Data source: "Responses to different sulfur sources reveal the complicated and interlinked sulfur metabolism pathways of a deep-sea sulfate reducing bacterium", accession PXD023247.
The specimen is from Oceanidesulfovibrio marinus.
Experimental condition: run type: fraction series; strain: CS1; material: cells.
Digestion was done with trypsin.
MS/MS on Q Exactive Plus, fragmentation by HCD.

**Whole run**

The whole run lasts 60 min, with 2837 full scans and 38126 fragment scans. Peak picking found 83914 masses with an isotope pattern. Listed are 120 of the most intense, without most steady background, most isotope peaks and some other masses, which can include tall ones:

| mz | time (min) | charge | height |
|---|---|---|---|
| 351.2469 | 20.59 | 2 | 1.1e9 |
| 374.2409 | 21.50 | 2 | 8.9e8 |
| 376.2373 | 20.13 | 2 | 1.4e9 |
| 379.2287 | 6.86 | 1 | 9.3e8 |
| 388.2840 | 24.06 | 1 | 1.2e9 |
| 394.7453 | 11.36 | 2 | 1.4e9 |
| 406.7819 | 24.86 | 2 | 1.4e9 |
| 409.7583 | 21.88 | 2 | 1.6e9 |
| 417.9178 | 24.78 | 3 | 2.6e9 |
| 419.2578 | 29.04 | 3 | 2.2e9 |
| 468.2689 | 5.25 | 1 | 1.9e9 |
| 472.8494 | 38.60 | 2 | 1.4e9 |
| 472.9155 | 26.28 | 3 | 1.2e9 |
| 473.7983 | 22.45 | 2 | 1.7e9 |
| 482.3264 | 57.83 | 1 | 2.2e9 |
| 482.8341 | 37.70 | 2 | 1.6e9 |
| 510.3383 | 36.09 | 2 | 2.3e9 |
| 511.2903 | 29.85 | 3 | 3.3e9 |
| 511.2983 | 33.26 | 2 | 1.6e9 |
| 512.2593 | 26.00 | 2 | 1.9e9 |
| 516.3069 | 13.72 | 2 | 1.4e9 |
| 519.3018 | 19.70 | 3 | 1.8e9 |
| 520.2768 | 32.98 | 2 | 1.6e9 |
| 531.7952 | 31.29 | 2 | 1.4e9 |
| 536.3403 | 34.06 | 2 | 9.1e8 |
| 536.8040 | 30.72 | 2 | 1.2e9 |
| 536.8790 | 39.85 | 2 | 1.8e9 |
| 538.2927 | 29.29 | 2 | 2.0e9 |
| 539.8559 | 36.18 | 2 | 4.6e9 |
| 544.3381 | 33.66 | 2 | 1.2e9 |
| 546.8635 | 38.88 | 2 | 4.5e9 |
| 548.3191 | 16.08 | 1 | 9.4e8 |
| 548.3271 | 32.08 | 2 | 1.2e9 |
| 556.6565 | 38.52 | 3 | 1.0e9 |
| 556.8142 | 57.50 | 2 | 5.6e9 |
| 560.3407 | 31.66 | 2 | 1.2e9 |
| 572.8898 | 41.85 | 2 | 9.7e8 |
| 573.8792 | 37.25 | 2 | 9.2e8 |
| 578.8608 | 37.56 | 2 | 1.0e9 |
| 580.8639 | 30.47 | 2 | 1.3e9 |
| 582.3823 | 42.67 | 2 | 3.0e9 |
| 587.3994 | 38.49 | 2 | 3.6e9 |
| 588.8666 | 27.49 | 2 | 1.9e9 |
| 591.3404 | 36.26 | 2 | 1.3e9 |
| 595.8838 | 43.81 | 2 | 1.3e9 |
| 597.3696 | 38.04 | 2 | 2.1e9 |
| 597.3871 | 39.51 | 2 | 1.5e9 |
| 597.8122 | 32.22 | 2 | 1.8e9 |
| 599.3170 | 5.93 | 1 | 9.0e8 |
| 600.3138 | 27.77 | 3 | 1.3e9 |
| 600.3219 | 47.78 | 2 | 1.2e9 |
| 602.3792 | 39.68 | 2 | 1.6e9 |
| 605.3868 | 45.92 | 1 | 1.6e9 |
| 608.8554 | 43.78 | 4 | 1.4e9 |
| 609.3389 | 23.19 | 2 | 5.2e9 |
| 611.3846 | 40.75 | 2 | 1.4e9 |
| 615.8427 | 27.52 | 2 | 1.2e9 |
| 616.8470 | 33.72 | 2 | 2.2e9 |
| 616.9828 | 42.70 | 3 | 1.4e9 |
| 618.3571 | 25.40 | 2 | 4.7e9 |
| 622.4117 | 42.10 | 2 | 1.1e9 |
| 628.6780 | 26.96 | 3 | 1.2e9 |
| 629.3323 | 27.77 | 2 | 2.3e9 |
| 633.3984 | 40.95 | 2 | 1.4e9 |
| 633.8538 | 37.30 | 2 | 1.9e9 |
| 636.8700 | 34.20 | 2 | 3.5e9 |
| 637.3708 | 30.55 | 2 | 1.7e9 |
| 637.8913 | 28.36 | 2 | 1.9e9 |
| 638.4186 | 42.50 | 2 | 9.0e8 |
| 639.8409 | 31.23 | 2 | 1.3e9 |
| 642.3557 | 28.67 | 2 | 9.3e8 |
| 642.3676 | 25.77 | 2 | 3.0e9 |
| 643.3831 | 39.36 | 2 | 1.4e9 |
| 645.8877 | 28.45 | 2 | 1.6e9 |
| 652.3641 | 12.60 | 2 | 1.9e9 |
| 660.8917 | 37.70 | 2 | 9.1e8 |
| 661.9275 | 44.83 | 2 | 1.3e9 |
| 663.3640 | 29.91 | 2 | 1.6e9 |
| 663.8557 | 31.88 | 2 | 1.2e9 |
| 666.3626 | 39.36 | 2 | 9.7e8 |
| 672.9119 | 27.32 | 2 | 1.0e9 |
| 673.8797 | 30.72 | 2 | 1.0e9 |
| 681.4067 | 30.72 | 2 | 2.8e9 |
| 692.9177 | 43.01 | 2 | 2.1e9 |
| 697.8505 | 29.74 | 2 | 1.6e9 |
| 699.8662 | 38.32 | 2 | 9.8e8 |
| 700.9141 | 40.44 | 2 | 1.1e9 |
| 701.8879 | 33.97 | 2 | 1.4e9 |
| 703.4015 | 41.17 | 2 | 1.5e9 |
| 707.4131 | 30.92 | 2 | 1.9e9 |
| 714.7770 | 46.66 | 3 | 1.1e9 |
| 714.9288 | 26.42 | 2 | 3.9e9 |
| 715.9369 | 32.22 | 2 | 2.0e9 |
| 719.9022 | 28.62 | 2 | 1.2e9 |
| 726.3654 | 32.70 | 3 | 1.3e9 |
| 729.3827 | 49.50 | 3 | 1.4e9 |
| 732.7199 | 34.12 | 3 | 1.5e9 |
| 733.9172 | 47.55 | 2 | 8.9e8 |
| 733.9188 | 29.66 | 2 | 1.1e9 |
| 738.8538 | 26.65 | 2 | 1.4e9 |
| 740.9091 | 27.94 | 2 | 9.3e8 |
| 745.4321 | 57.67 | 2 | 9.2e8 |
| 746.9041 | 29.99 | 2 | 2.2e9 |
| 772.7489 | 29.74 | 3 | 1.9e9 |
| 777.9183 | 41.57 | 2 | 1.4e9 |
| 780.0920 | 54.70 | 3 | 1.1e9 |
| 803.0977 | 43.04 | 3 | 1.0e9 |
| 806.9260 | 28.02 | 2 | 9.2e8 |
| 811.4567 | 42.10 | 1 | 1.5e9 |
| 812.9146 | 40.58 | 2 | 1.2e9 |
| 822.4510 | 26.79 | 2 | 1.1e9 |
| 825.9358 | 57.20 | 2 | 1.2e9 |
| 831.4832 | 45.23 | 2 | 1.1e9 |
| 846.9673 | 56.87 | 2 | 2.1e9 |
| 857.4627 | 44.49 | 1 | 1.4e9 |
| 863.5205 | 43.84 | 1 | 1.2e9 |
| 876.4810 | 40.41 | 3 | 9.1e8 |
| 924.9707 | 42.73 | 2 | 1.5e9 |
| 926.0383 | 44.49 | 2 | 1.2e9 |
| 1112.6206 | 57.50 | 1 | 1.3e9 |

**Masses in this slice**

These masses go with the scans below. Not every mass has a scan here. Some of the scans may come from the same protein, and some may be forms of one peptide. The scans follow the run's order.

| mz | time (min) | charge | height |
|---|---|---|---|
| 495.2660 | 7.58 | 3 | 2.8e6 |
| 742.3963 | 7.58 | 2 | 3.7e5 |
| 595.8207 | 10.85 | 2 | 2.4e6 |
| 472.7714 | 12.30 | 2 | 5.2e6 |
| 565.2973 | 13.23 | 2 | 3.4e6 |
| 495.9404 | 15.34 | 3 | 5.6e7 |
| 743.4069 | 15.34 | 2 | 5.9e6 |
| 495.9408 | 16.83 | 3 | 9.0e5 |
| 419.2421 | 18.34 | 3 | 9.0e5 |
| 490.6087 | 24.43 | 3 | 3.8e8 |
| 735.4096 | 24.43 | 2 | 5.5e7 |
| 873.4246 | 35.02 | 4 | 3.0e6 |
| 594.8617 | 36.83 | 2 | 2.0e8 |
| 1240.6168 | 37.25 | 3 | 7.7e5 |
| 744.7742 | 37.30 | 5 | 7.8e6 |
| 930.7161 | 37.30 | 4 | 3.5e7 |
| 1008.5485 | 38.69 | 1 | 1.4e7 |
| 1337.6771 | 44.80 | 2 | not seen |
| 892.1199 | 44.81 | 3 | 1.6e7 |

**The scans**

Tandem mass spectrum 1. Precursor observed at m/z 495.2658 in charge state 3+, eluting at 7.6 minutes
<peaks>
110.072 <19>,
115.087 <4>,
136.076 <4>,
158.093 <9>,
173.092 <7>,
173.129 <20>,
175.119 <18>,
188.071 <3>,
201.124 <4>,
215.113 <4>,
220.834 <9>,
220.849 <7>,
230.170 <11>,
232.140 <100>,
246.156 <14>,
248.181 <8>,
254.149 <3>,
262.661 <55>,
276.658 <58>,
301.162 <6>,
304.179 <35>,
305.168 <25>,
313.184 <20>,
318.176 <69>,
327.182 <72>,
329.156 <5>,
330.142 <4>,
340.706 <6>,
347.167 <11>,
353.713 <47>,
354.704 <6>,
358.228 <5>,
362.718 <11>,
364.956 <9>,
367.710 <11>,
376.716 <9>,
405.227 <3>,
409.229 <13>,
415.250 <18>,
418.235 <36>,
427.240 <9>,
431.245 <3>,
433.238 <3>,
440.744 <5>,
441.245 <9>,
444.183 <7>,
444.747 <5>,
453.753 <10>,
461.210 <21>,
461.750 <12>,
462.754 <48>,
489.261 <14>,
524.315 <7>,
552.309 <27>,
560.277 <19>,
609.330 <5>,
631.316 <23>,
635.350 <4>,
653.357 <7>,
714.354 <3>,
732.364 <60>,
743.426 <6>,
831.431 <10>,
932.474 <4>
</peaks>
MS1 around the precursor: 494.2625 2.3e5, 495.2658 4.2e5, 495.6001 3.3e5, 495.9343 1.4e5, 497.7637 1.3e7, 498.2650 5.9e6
Possible sequences:
* [TMT6plex]-QGHTVTAVNN[Deamidated]GR | very strong
From: Sensory/regulatory protein RpfC (DQK91_00785, A0A6P1ZMH7)
Fragment assignments: 232.14 is y2, 327.18 is b4^2, 318.18 is b4-H2O^2, 732.36 is y7, 276.66 is b3^2, 462.75 is b7^2, 418.24 is b6-H2O^2, 552.31 is b3, 631.32 is y6, 461.21 is y4, 173.13 is internal TV-CO, 110.07 is Imm-H, 560.28 is y5, 175.12 is y1, 415.25 is b2, 489.26 is prec-H2O^3, 347.17 is y3, 367.71 is b5-H2O^2, 230.17 is cleaved tag, 831.43 is y8, 453.75 is b7-H2O^2, 427.24 is b6^2, 376.72 is b5^2, 158.09 is y1-NH3, 524.32 is a3, 653.36 is b4, 444.18 is y4-NH3, 173.09 is internal TA, 329.16 is y3-H2O, 358.23 is b1, 932.47 is y9, 201.12 is internal TV, 635.35 is b4-H2O, 330.14 is y3-NH3, 215.11 is y2-NH3, 714.35 is y7-H2O

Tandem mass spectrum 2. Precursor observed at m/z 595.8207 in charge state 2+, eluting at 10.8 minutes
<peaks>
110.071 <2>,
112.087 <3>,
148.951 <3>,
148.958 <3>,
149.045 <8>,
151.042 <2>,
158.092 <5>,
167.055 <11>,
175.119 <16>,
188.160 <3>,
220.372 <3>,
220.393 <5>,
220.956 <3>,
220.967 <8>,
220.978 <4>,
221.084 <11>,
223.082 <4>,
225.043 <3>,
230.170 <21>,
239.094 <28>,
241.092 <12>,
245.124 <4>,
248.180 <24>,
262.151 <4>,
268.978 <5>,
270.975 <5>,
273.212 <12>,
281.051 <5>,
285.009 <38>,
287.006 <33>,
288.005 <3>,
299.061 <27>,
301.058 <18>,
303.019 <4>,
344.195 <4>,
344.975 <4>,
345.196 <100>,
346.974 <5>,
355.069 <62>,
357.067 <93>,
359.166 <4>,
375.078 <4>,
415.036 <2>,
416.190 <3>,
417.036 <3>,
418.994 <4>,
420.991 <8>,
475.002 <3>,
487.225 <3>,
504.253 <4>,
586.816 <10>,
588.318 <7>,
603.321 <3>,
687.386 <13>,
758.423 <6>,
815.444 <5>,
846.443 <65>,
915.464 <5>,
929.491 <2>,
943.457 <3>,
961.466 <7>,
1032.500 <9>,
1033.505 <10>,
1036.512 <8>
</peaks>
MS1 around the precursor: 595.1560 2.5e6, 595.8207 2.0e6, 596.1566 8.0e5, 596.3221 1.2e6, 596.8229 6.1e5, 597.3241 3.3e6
Possible sequences:
* [TMT6plex]-N[Deamidated]GSVVAGNSR | very strong
From: Sensory/regulatory protein RpfC (DQK91_00785, A0A6P1ZMH7)
Fragment assignments: 345.20 is b1, 846.44 is y9, 230.17 is cleaved tag, 175.12 is y1, 687.39 is b5, 586.82 is prec-H2O^2, 588.32 is b4, 758.42 is b6, 158.09 is y1-NH3, 815.44 is b7, 504.25 is y5, 359.17 is y3-NH3, 245.12 is y2-NH3, 262.15 is y2, 487.23 is y5-NH3, 112.09 is Imm-R-NH3, 603.32 is y6, 416.19 is y4-NH3, 929.49 is b8

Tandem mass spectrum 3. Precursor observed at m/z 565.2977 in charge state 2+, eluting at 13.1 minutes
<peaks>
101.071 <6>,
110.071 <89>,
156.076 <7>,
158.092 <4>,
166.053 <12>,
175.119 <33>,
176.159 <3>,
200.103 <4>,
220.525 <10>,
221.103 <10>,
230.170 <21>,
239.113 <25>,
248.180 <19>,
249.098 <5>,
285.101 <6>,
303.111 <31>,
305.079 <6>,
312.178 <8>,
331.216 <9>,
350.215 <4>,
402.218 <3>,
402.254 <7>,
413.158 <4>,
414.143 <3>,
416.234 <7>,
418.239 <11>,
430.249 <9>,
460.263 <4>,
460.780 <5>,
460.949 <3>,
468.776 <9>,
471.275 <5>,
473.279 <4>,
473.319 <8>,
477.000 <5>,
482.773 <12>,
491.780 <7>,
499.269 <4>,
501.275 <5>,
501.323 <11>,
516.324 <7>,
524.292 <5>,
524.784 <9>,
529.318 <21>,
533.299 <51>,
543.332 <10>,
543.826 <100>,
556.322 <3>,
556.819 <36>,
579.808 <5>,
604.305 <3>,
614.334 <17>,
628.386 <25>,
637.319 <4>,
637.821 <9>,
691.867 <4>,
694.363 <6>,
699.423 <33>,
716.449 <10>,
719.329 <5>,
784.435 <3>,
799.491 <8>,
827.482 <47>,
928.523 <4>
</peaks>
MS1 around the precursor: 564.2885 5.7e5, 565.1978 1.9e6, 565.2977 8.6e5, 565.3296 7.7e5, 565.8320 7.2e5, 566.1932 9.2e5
Possible sequences:
* [TMT6plex]-AEVVAQHM[Oxidation] | very strong
From: Rhodanese-like domain-containing protein (DQK91_14105, A0A6P1ZFZ2)
Fragment assignments: 110.07 is Imm-H, 533.30 is prec-CH4SO^2, 827.48 is b6, 699.42 is b5, 303.11 is y2, 239.11 is y2-CH4SO, 628.39 is b4, 230.17 is cleaved tag, 529.32 is b3, 166.05 is y1, 482.77 is b7^2, 501.32 is a3, 430.25 is b2, 799.49 is a6, 402.25 is a2, 285.10 is y2-H2O, 101.07 is Imm-Q, 413.16 is y3-H2O, 414.14 is y3-NH3

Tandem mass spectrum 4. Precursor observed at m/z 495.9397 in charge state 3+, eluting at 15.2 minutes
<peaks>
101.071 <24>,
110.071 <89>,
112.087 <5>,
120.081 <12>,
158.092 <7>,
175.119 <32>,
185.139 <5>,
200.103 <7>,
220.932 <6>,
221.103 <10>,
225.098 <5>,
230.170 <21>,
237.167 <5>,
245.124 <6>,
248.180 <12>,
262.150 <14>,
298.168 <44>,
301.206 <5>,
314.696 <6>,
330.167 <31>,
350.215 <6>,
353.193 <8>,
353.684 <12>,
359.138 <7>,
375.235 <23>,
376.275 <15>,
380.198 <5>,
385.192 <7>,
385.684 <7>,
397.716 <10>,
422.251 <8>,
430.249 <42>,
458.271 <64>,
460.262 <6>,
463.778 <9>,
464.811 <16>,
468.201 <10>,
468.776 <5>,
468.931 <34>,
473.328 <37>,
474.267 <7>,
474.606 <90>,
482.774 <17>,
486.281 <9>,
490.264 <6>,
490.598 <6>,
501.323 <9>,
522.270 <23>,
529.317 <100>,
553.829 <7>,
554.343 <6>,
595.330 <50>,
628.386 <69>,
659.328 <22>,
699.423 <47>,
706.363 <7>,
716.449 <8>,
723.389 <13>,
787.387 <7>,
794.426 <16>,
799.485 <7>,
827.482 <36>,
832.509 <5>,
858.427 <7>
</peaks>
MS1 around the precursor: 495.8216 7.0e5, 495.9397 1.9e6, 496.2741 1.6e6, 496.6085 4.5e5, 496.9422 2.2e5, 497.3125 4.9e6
Relative to scan 3, this peptide measures about 356.22 Da heavier. Recurring here: scan 3's b2, b3, b4, b5, b6 and b7^2. Shifted by that mass: scan 3's y1 to 522.27 (y4 here), y2 to 659.33 (y5 here).
Possible sequences:
* [TMT6plex]-AEVVAQHM[Oxidation]ISR | very strong
From: Rhodanese-like domain-containing protein (DQK91_14105, A0A6P1ZFZ2)
Fragment assignments: 529.32 is b3, 474.61 is prec-CH4SO^3, 110.07 is Imm-H, 628.39 is b4, 458.27 is y4-CH4SO, 595.33 is y5-CH4SO, 699.42 is b5, 298.17 is y5-CH4SO^2, 430.25 is b2, 827.48 is b6, 175.12 is y1, 330.17 is y5^2, 101.07 is Imm-Q, 522.27 is y4, 375.24 is y3, 659.33 is y5, 230.17 is cleaved tag, 482.77 is b7^2, 794.43 is y7-CH4SO, 262.15 is y2, 723.39 is y6-CH4SO, 501.32 is a3, 385.68 is y6-NH3^2, 200.10 is internal AQ, 158.09 is y1-NH3, 858.43 is y7, 799.49 is a6, 787.39 is y6, 385.19 is y6-H2O^2, 490.60 is prec-NH3^3 isotope, 245.12 is y2-NH3, 490.26 is prec-NH3^3, 112.09 is Imm-R-NH3, 301.21 is b1

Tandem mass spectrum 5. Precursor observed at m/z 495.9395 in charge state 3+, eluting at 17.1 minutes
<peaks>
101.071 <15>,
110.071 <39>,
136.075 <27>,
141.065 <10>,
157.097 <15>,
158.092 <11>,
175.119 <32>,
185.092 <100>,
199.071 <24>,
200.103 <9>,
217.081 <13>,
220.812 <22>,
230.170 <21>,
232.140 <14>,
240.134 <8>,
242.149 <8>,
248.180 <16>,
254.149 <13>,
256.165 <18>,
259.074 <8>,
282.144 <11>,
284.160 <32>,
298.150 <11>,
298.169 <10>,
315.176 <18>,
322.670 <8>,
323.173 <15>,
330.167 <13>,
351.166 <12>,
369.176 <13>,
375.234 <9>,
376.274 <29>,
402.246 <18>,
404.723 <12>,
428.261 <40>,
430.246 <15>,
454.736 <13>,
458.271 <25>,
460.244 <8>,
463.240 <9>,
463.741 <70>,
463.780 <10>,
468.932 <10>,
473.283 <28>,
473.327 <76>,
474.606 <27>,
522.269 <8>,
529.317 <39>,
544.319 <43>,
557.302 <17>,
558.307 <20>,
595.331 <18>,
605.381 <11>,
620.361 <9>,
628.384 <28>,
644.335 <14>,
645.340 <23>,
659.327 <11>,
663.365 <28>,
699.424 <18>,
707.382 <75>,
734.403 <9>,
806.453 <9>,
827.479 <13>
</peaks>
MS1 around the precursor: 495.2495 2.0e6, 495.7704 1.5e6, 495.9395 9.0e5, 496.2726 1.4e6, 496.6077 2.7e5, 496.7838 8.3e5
Same precursor as scan 4, but 2 min later. Shared peaks include scan 4's b4, b5, b6, y1, y3, y4, y5 and y5^2.
Possible sequences:
* [TMT6plex]-AEVVAQHM[Oxidation]ISR | very strong
From: Rhodanese-like domain-containing protein (DQK91_14105, A0A6P1ZFZ2)
Fragment assignments: 110.07 is Imm-H, 529.32 is b3, 175.12 is y1, 628.38 is b4, 474.61 is prec-CH4SO^3, 458.27 is y4-CH4SO, 230.17 is cleaved tag, 699.42 is b5, 595.33 is y5-CH4SO, 430.25 is b2, 101.07 is Imm-Q, 330.17 is y5^2, 827.48 is b6, 158.09 is y1-NH3, 659.33 is y5, 298.17 is y5-CH4SO^2, 375.23 is y3, 522.27 is y4

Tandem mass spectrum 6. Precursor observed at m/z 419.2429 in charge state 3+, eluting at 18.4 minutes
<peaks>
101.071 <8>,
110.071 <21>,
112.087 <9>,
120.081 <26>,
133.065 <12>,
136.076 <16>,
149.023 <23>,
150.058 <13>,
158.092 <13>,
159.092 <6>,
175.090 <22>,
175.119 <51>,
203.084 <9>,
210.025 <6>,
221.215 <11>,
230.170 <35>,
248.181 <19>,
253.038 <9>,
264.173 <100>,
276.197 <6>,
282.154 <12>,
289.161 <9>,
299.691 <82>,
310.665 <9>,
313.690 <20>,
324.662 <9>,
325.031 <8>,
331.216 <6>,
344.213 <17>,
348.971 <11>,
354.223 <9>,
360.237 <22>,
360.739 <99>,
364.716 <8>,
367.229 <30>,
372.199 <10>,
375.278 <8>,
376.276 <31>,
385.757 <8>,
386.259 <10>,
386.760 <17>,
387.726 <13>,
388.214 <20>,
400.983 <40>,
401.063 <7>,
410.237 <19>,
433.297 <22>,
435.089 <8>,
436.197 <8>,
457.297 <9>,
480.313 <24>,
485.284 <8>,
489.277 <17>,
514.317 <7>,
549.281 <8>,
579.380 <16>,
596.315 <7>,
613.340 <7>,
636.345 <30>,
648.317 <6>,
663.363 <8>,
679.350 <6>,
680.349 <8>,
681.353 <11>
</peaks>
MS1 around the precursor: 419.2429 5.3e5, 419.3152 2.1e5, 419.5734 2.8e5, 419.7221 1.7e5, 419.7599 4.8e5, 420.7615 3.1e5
Possible sequences:
* [TMT6plex]-HLVQLM[Oxidation]GGR | very strong
From: Sensory/regulatory protein RpfC (DQK91_00785, A0A6P1ZMH7)
Fragment assignments: 175.12 is y1, 230.17 is cleaved tag, 367.23 is b1, 480.31 is b2, 110.07 is Imm-H, 579.38 is b3, 158.09 is y1-NH3, 372.20 is y4-CH4SO, 354.22 is b4^2, 112.09 is Imm-R-NH3, 289.16 is y3, 101.07 is Imm-Q, 436.20 is y4, 485.28 is y5-CH4SO, 549.28 is y5, 613.34 is y6-CH4SO

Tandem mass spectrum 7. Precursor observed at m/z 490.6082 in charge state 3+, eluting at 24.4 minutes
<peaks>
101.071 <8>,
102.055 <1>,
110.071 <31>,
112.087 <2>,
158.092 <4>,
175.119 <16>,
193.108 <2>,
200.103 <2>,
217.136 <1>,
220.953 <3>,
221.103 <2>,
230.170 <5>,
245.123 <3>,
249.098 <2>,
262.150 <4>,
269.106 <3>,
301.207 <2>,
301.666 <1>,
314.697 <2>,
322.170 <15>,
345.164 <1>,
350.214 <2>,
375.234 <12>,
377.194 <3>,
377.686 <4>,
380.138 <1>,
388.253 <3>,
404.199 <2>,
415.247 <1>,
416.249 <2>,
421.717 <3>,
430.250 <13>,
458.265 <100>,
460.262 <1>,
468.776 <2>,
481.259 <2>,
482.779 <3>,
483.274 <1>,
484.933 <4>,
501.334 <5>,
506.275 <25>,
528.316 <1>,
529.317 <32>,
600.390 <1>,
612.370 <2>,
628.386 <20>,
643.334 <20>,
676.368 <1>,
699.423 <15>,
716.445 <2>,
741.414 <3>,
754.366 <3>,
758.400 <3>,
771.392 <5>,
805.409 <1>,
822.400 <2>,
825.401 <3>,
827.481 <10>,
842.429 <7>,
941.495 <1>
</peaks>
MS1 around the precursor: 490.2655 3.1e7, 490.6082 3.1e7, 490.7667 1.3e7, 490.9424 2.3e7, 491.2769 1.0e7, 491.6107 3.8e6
Against scan 5, this peptide measures about 15.99 Da lighter. Shared peaks include scan 5's b2, b3, b4, b5, b6, y1 and y3. Moved by the same mass, divided by the ion's charge: scan 5's y4 to 506.28, y5 to 643.33, y5^2 to 322.17.
Possible sequences:
* [TMT6plex]-AEVVAQHMISR | very strong
From: Rhodanese-like domain-containing protein (DQK91_14105, A0A6P1ZFZ2)
Fragment assignments: 529.32 is b3, 110.07 is Imm-H, 506.28 is y4, 628.39 is b4, 643.33 is y5, 175.12 is y1, 699.42 is b5, 322.17 is y5^2, 430.25 is b2, 375.23 is y3, 827.48 is b6, 101.07 is Imm-Q, 842.43 is y7, 771.39 is y6, 230.17 is cleaved tag, 262.15 is y2, 158.09 is y1-NH3, 377.69 is y6-NH3^2, 484.93 is prec-NH3^3, 482.78 is b7^2, 377.19 is y6-H2O^2, 269.11 is internal HM, 245.12 is y2-NH3, 421.72 is y7^2, 825.40 is y7-NH3, 754.37 is y6-NH3, 200.10 is internal AQ, 112.09 is Imm-R-NH3, 301.21 is b1, 600.39 is a4, 102.06 is Imm-E, 941.50 is y8

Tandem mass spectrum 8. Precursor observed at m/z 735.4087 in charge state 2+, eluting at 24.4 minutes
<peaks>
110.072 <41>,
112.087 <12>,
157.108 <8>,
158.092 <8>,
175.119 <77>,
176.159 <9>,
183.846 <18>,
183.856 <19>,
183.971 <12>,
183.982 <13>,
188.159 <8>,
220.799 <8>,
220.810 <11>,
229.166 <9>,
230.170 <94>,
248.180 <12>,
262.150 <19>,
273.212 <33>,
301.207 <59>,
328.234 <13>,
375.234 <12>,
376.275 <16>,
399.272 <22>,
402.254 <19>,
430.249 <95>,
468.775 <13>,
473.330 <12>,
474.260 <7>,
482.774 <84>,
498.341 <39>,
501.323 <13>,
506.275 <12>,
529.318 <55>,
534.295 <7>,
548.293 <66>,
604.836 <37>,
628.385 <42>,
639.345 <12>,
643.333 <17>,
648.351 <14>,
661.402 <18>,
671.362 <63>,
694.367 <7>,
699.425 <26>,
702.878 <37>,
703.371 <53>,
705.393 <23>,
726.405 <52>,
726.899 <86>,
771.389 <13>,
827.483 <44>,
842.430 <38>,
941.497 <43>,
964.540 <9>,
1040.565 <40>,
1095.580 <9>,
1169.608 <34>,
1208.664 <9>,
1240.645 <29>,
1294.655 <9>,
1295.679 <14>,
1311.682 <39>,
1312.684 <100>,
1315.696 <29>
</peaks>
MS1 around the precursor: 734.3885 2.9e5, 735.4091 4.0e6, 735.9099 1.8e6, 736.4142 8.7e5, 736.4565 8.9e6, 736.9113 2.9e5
Same neutral mass as scan 7, at another charge and at about the same time. The peaks in common include that scan's y1, y2, y3, y4, y5, y6, y7 and y8.
Possible sequences:
* [TMT6plex]-AEVVAQHMISR | very strong
From: Rhodanese-like domain-containing protein (DQK91_14105, A0A6P1ZFZ2)
Fragment assignments: 430.25 is b2, 230.17 is cleaved tag, 726.90 is prec-NH3^2, 482.77 is b7^2, 175.12 is y1, 548.29 is b8^2, 301.21 is b1, 529.32 is b3, 726.41 is prec-H2O^2, 827.48 is b6, 941.50 is y8, 628.39 is b4, 110.07 is Imm-H, 1040.57 is y9, 842.43 is y7, 604.84 is b9^2, 1169.61 is y10, 273.21 is a1, 699.43 is b5, 402.25 is a2, 262.15 is y2, 643.33 is y5, 648.35 is b10^2, 501.32 is a3, 771.39 is y6, 506.28 is y4, 112.09 is Imm-R-NH3, 639.35 is b10-H2O^2, 375.23 is y3, 964.54 is b7, 1095.58 is b8, 1208.66 is b9, 157.11 is y1-H2O, 158.09 is y1-NH3, 474.26 is b7-NH3^2

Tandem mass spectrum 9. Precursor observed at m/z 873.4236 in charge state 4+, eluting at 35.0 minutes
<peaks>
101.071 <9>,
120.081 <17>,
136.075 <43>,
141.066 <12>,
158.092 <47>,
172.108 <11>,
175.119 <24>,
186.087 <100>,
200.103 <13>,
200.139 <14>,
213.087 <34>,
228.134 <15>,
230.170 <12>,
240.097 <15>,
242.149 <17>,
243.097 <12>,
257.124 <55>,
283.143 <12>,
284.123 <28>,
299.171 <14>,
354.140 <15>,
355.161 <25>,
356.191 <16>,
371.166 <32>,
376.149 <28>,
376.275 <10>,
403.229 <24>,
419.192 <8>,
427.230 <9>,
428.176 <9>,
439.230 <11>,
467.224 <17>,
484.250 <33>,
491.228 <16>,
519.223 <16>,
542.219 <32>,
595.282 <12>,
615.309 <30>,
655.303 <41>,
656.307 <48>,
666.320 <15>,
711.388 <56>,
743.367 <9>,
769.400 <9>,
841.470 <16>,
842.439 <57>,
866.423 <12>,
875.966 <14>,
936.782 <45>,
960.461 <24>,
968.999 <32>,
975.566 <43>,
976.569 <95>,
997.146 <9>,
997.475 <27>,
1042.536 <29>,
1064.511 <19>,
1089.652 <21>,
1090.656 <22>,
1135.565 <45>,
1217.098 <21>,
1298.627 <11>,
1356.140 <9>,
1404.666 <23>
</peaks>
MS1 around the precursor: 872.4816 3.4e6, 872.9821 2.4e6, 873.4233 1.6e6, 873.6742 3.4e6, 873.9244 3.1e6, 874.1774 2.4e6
Possible sequences:
* NAANLQAPDYYGEFGETLDK[TMT6plex]PSHQPDVER | very strong
From: Rhodanese-like domain-containing protein (DQK91_14105, A0A6P1ZFZ2)
Fragment assignments: 186.09 is b2, 711.39 is y10^2, 257.12 is b3, 158.09 is a2, 1135.57 is y18^2, 936.78 is y22^3, 136.08 is Imm-Y, 213.09 is internal PD, 484.25 is b5, 371.17 is b4, 969.00 is y15^2, 615.31 is y5, 1042.54 is y16^2, 284.12 is internal APD, 376.15 is internal PDY, 175.12 is y1, 960.46 is y23^3, 403.23 is y3, 1404.67 is y22^2, 1217.10 is y19^2, 1064.51 is y9, 467.22 is b5-NH3, 242.15 is internal LQ, 120.08 is Imm-F, 356.19 is internal NLQ, 240.10 is b3-NH3, 666.32 is b7-NH3, 228.13 is internal NL, 354.14 is b4-NH3, 299.17 is internal ANL, 875.97 is y13^2, 200.14 is internal NL-CO, 200.10 is internal QA, 230.17 is cleaved tag, 595.28 is b6-NH3, 172.11 is internal QA-CO, 1298.63 is y20^2, 427.23 is internal ANLQ, 101.07 is Imm-Q, 1356.14 is y21^2, 743.37 is y6

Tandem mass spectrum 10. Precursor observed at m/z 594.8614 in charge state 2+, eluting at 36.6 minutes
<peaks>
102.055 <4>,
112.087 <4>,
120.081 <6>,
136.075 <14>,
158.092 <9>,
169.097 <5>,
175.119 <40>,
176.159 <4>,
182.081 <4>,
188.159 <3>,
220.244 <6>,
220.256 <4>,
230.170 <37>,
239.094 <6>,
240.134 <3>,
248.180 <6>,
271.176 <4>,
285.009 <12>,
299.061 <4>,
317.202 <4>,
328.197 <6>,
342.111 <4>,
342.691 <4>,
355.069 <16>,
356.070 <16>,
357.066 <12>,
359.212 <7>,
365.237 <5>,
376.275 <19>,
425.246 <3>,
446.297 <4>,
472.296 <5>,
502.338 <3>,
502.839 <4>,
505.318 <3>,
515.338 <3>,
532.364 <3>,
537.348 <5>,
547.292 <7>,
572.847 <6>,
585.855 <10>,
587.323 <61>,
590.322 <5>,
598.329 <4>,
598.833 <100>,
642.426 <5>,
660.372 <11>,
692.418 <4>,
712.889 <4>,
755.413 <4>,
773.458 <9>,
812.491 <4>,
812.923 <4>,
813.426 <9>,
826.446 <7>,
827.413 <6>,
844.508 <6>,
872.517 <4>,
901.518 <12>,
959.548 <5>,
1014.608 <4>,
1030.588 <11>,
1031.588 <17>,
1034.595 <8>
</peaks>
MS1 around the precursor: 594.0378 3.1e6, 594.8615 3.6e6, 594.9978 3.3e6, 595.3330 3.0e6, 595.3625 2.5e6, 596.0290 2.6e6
Possible sequences:
* [TMT6plex]-STELLAGLR | very strong
From: Protein phosphatase CheZ (DQK91_07090, A0A6P1ZK76)
Fragment assignments: 175.12 is y1, 230.17 is cleaved tag, 901.52 is b7, 660.37 is b4, 585.86 is prec-H2O^2, 158.09 is y1-NH3, 773.46 is b5, 547.29 is b3, 328.20 is y3-NH3, 642.43 is y6, 317.20 is b1, 102.06 is Imm-E, 271.18 is y2-NH3, 1014.61 is b8, 112.09 is Imm-R-NH3, 872.52 is y8

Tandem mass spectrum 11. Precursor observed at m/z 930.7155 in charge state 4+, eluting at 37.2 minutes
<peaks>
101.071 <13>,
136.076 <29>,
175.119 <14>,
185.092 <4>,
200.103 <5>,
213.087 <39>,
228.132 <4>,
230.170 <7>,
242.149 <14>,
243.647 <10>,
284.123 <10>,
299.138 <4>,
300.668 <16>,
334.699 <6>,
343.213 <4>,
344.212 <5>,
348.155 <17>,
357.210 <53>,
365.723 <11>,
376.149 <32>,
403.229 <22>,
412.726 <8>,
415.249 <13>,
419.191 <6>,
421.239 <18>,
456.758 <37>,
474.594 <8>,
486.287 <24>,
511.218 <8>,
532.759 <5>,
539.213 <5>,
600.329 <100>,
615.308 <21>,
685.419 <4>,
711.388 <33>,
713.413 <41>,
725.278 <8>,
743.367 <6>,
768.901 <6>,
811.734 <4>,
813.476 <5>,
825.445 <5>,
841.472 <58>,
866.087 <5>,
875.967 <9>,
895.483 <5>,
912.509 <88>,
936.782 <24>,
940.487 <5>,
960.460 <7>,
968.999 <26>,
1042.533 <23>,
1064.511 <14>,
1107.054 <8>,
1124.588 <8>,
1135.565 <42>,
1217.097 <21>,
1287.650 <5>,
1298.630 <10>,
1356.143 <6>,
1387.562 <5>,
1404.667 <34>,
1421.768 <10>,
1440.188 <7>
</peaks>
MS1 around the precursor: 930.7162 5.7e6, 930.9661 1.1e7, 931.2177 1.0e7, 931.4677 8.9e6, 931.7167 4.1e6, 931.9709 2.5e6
Relative to scan 9, this peptide measures about 229.17 Da heavier. Shared peaks include scan 9's y16^2, y18^2, y19^2, y20^2, y21^2, y22^2, y22^3 and y23^3. Moved by the same mass: scan 9's b2 to 415.25, b3 to 486.29, b4 to 600.33, b5 to 713.41.
Possible sequences:
* [TMT6plex]-NAANLQAPDYYGEFGETLDK[TMT6plex]PSHQPDVER | very strong
From: Rhodanese-like domain-containing protein (DQK91_14105, A0A6P1ZFZ2)
Fragment assignments: 600.33 is b4, 912.51 is b7, 841.47 is b6, 1135.57 is y18^2, 713.41 is b5, 213.09 is internal PD, 1404.67 is y22^2, 711.39 is y10^2, 376.15 is internal PDY, 136.08 is Imm-Y, 969.00 is y15^2, 936.78 is y22^3, 486.29 is b3, 1042.53 is y16^2, 403.23 is y3, 615.31 is y5, 1217.10 is y19^2, 1064.51 is y9, 242.15 is internal LQ, 175.12 is y1, 101.07 is Imm-Q, 415.25 is b2, 1421.77 is y10, 1298.63 is y20^2, 284.12 is internal APD, 875.97 is y13^2, 1124.59 is b9, 1107.05 is y17^2, 725.28 is internal PDYYGE, 474.59 is y10^3, 960.46 is y23^3, 1440.19 is y23^2, 230.17 is cleaved tag, 743.37 is y6, 1356.14 is y21^2, 768.90 is y11^2, 866.09 is y20^3, 539.21 is internal PDYY, 532.76 is y9^2, 825.45 is y12^2, 200.10 is internal QA, 895.48 is b7-NH3, 813.48 is a6, 344.21 is b1, 940.49 is y14^2, 1287.65 is b10, 811.73 is y19^3, 228.13 is internal NL, 685.42 is a5, 185.09 is internal PS

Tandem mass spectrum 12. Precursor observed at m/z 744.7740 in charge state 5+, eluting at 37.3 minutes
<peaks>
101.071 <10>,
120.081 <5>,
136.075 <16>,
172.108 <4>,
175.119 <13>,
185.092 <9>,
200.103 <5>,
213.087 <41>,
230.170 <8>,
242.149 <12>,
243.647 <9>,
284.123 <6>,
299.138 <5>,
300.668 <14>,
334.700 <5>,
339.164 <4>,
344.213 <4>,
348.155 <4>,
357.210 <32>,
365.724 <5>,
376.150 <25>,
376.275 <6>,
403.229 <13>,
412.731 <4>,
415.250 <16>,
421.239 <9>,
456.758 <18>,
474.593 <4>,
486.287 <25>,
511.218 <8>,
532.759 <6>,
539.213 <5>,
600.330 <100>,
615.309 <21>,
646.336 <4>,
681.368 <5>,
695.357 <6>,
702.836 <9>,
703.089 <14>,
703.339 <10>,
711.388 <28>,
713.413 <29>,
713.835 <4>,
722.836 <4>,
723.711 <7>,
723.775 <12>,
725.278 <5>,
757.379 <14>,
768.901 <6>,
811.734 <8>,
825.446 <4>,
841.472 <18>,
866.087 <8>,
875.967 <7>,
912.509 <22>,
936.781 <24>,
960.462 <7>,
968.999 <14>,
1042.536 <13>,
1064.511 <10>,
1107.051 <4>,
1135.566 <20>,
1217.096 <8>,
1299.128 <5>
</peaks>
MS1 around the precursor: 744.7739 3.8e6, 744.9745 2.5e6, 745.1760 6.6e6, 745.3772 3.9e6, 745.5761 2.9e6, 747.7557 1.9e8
Same neutral mass as scan 11, in a different charge state and at about the same time. Shared peaks include scan 11's y16^2, y17^2, y18^2, y19^2, y19^3, y20^3, y22^3 and y23^3.
Possible sequences:
* [TMT6plex]-NAANLQAPDYYGEFGETLDK[TMT6plex]PSHQPDVER | very strong
From: Rhodanese-like domain-containing protein (DQK91_14105, A0A6P1ZFZ2)
Fragment assignments: 600.33 is b4, 213.09 is internal PD, 713.41 is b5, 711.39 is y10^2, 376.15 is internal PDY, 486.29 is b3, 936.78 is y22^3, 912.51 is b7, 615.31 is y5, 1135.57 is y18^2, 841.47 is b6, 415.25 is b2, 136.08 is Imm-Y, 969.00 is y15^2, 757.38 is y18^3, 403.23 is y3, 1042.54 is y16^2, 175.12 is y1, 242.15 is internal LQ, 1064.51 is y9, 101.07 is Imm-Q, 185.09 is internal PS, 230.17 is cleaved tag, 811.73 is y19^3, 1217.10 is y19^2, 866.09 is y20^3, 875.97 is y13^2, 960.46 is y23^3, 768.90 is y11^2, 695.36 is y16^3, 284.12 is internal APD, 532.76 is y9^2, 539.21 is internal PDYY, 120.08 is Imm-F, 200.10 is internal QA, 725.28 is internal PDYYGE, 172.11 is internal QA-CO, 825.45 is y12^2, 646.34 is y15^3, 344.21 is b1, 474.59 is y10^3, 1107.05 is y17^2

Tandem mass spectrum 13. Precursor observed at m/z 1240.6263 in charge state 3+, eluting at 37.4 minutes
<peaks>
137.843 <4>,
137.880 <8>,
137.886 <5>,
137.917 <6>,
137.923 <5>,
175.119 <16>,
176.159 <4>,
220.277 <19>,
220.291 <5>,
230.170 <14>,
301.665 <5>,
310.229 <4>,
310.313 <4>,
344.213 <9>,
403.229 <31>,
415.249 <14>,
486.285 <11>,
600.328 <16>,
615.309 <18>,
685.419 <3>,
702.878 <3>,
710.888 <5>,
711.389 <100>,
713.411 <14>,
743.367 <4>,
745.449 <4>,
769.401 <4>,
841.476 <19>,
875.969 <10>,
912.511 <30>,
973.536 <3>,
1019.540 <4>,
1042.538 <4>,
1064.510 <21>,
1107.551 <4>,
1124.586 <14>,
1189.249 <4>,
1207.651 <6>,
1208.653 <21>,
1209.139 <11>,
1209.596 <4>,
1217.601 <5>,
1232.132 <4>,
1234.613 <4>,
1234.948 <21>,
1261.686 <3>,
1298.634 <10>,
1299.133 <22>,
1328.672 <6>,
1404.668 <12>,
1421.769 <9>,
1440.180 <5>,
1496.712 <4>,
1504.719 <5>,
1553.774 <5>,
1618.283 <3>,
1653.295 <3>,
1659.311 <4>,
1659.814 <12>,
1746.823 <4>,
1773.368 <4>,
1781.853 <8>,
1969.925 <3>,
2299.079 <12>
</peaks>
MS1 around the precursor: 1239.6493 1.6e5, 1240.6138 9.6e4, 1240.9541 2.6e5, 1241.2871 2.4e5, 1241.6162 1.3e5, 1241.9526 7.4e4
The same neutral mass as scan 12, at another charge and at about the same time. The peaks in common include that scan's b7, y1, y3, y5, y9, y10^2, y13^2 and y16^2.
Possible sequences:
* [TMT6plex]-NAANLQAPDYYGEFGETLDK[TMT6plex]PSHQPDVER | strong
From: Rhodanese-like domain-containing protein (DQK91_14105, A0A6P1ZFZ2)
Fragment assignments: 711.39 is y10^2, 403.23 is y3, 912.51 is b7, 1299.13 is y20^2 isotope, 1234.95 is prec-NH3^3, 1064.51 is y9, 841.48 is b6, 615.31 is y5, 175.12 is y1, 600.33 is b4, 415.25 is b2, 230.17 is cleaved tag, 713.41 is b5, 1124.59 is b9, 1404.67 is y22^2, 1659.81 is b26^2 isotope, 2299.08 is b19, 486.29 is b3, 1298.63 is y20^2, 875.97 is y13^2, 344.21 is b1, 1421.77 is y10, 1328.67 is b20^2, 1440.18 is y23^2, 1042.54 is y16^2, 743.37 is y6, 1659.31 is b26^2, 1107.55 is b9-NH3, 1773.37 is b28^2, 1234.61 is prec-H2O^3, 702.88 is y10-NH3^2, 685.42 is a5, 1969.93 is b16, 1653.30 is y27^2

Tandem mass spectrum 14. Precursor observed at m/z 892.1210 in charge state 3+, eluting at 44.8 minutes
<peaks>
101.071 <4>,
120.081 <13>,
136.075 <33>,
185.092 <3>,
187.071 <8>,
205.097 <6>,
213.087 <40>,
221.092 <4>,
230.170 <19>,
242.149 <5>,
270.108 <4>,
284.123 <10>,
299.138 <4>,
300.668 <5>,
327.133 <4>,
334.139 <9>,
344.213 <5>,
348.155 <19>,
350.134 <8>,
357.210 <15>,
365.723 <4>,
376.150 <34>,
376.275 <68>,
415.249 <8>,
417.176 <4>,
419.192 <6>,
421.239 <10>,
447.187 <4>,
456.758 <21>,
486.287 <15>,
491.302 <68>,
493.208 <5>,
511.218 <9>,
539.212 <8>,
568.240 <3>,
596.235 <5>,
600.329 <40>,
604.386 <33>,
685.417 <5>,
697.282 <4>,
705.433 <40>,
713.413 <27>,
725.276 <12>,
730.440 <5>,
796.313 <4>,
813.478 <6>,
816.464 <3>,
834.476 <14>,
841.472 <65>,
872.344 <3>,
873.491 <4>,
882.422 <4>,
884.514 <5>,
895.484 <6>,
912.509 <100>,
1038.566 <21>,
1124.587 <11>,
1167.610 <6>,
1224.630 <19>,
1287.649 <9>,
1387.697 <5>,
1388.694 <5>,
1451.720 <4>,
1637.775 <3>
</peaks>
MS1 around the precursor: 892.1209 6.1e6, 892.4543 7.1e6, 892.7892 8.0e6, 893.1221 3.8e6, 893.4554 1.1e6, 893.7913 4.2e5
Against scan 11, this peptide measures about 1045.49 Da lighter. The peaks in common include scan 11's b2, b3, b4, b5, b6, b7, b9 and b10. Shifted by that mass: scan 11's y10 to 376.28 (y1 here).
Possible sequences:
* [TMT6plex]-NAANLQAPDYYGEFGETLDK[TMT6plex] | very strong
From: Rhodanese-like domain-containing protein (DQK91_14105, A0A6P1ZFZ2)
Fragment assignments: 912.51 is b7, 491.30 is y2, 376.28 is y1, 841.47 is b6, 705.43 is y4, 600.33 is b4, 213.09 is internal PD, 376.15 is internal PDY, 136.08 is Imm-Y, 604.39 is y3, 713.41 is b5, 1038.57 is y7, 230.17 is cleaved tag, 1224.63 is y9, 486.29 is b3, 834.48 is y5, 120.08 is Imm-F, 725.28 is internal PDYYGE, 1124.59 is b9, 284.12 is internal APD, 1287.65 is b10, 334.14 is internal GEF, 415.25 is b2, 350.13 is internal YGE, 539.21 is internal PDYY, 187.07 is internal GE, 895.48 is b7-NH3, 813.48 is a6, 205.10 is internal FG, 1167.61 is y8, 884.51 is a7, 344.21 is b1, 596.24 is internal PDYYG, 1388.69 is y10 isotope, 685.42 is a5, 1387.70 is y10, 242.15 is internal LQ, 447.19 is internal APDY, 873.49 is y6-H2O, 299.14 is internal YY-CO, 221.09 is internal YG, 101.07 is Imm-Q, 327.13 is internal YY, 185.09 is internal PD-CO, 816.46 is y5-H2O

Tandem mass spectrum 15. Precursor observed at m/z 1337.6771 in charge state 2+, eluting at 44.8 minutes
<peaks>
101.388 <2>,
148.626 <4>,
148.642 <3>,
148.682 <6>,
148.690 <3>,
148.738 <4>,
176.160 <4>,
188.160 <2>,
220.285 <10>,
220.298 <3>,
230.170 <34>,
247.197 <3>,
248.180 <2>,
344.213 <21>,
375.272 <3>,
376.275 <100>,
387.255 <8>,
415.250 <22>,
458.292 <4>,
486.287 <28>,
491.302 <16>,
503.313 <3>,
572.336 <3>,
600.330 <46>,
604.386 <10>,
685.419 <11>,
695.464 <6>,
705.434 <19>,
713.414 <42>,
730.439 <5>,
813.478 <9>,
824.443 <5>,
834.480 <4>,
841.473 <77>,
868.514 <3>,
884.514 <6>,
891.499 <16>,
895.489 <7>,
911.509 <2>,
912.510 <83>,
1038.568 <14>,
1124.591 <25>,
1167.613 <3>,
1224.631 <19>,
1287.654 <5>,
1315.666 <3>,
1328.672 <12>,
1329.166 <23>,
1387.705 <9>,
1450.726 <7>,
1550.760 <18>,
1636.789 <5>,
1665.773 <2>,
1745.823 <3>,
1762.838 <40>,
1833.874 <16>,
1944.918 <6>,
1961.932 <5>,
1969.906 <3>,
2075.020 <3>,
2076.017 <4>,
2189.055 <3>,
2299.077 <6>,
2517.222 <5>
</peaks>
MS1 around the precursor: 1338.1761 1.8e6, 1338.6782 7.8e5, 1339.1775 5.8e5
The same neutral mass as scan 14, in a different charge state and at about the same time. Shared peaks include scan 14's y2, y3, y4, y5, y7, y8, y9 and y10.
Possible sequences:
* [TMT6plex]-NAANLQAPDYYGEFGETLDK[TMT6plex] | very strong
From: Rhodanese-like domain-containing protein (DQK91_14105, A0A6P1ZFZ2)
Fragment assignments: 376.28 is y1, 912.51 is b7, 841.47 is b6, 600.33 is b4, 713.41 is b5, 1762.84 is y13, 230.17 is cleaved tag, 486.29 is b3, 1124.59 is b9, 1329.17 is prec-NH3^2, 415.25 is b2, 344.21 is b1, 1224.63 is y9, 705.43 is y4, 1550.76 is y11, 891.50 is y6, 491.30 is y2, 1833.87 is y14, 1038.57 is y7, 1328.67 is prec-H2O^2, 685.42 is a5, 604.39 is y3, 1387.71 is y10, 813.48 is a6, 387.26 is a2, 895.49 is b7-NH3, 1450.73 is b11, 884.51 is a7, 2299.08 is b19, 1944.92 is y15-NH3, 1287.65 is b10, 1636.79 is b13, 1961.93 is y15, 824.44 is b6-NH3, 834.48 is y5, 458.29 is a3, 2076.02 is y16 isotope, 572.34 is a4, 1167.61 is y8, 2189.06 is y17, 2075.02 is y16, 1745.82 is y13-NH3, 1969.91 is b16, 1665.77 is y12

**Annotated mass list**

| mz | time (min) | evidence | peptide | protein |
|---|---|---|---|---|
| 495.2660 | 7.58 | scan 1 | [TMT6plex]-QGHTVTAVNN[Deamidated]GR | Sensory/regulatory protein RpfC (A0A6P1ZMH7) |
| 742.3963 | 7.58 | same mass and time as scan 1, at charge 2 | [TMT6plex]-QGHTVTAVNN[Deamidated]GR | Sensory/regulatory protein RpfC (A0A6P1ZMH7) |
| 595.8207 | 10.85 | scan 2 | [TMT6plex]-N[Deamidated]GSVVAGNSR | Sensory/regulatory protein RpfC (A0A6P1ZMH7) |
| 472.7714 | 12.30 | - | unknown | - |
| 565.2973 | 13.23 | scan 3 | [TMT6plex]-AEVVAQHM[Oxidation] | Rhodanese-like domain-containing protein (A0A6P1ZFZ2) |
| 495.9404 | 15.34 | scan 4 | [TMT6plex]-AEVVAQHM[Oxidation]ISR | Rhodanese-like domain-containing protein (A0A6P1ZFZ2) |
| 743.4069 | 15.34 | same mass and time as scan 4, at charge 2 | [TMT6plex]-AEVVAQHM[Oxidation]ISR | Rhodanese-like domain-containing protein (A0A6P1ZFZ2) |
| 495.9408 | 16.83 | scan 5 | [TMT6plex]-AEVVAQHM[Oxidation]ISR | Rhodanese-like domain-containing protein (A0A6P1ZFZ2) |
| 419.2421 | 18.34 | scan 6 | [TMT6plex]-HLVQLM[Oxidation]GGR | Sensory/regulatory protein RpfC (A0A6P1ZMH7) |
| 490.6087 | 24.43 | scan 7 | [TMT6plex]-AEVVAQHMISR | Rhodanese-like domain-containing protein (A0A6P1ZFZ2) |
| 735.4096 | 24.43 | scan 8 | [TMT6plex]-AEVVAQHMISR | Rhodanese-like domain-containing protein (A0A6P1ZFZ2) |
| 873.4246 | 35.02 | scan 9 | NAANLQAPDYYGEFGETLDK[TMT6plex]PSHQPDVER | Rhodanese-like domain-containing protein (A0A6P1ZFZ2) |
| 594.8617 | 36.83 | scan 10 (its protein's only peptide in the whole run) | [TMT6plex]-STELLAGLR | Protein phosphatase CheZ (A0A6P1ZK76) (rests on one peptide) |
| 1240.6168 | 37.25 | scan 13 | [TMT6plex]-NAANLQAPDYYGEFGETLDK[TMT6plex]PSHQPDVER | Rhodanese-like domain-containing protein (A0A6P1ZFZ2) |
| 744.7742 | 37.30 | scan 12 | [TMT6plex]-NAANLQAPDYYGEFGETLDK[TMT6plex]PSHQPDVER | Rhodanese-like domain-containing protein (A0A6P1ZFZ2) |
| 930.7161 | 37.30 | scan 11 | [TMT6plex]-NAANLQAPDYYGEFGETLDK[TMT6plex]PSHQPDVER | Rhodanese-like domain-containing protein (A0A6P1ZFZ2) |
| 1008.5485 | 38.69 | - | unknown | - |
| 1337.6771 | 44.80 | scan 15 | [TMT6plex]-NAANLQAPDYYGEFGETLDK[TMT6plex] | Rhodanese-like domain-containing protein (A0A6P1ZFZ2) |
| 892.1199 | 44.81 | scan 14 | [TMT6plex]-NAANLQAPDYYGEFGETLDK[TMT6plex] | Rhodanese-like domain-containing protein (A0A6P1ZFZ2) |

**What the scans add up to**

- Scans 1, 2 and 6: 3 peptides of Sensory/regulatory protein RpfC (DQK91_00785, A0A6P1ZMH7). These scans cover residues 213-222, 670-678 and 759-770 of its 1008 residues.
- Scans 3, 4, 5, 7, 8, 9, 11, 12, 13, 14 and 15: 4 peptides of Rhodanese-like domain-containing protein (DQK91_14105, A0A6P1ZFZ2). These scans cover residues 15-43 and 104-114 of its 139 residues.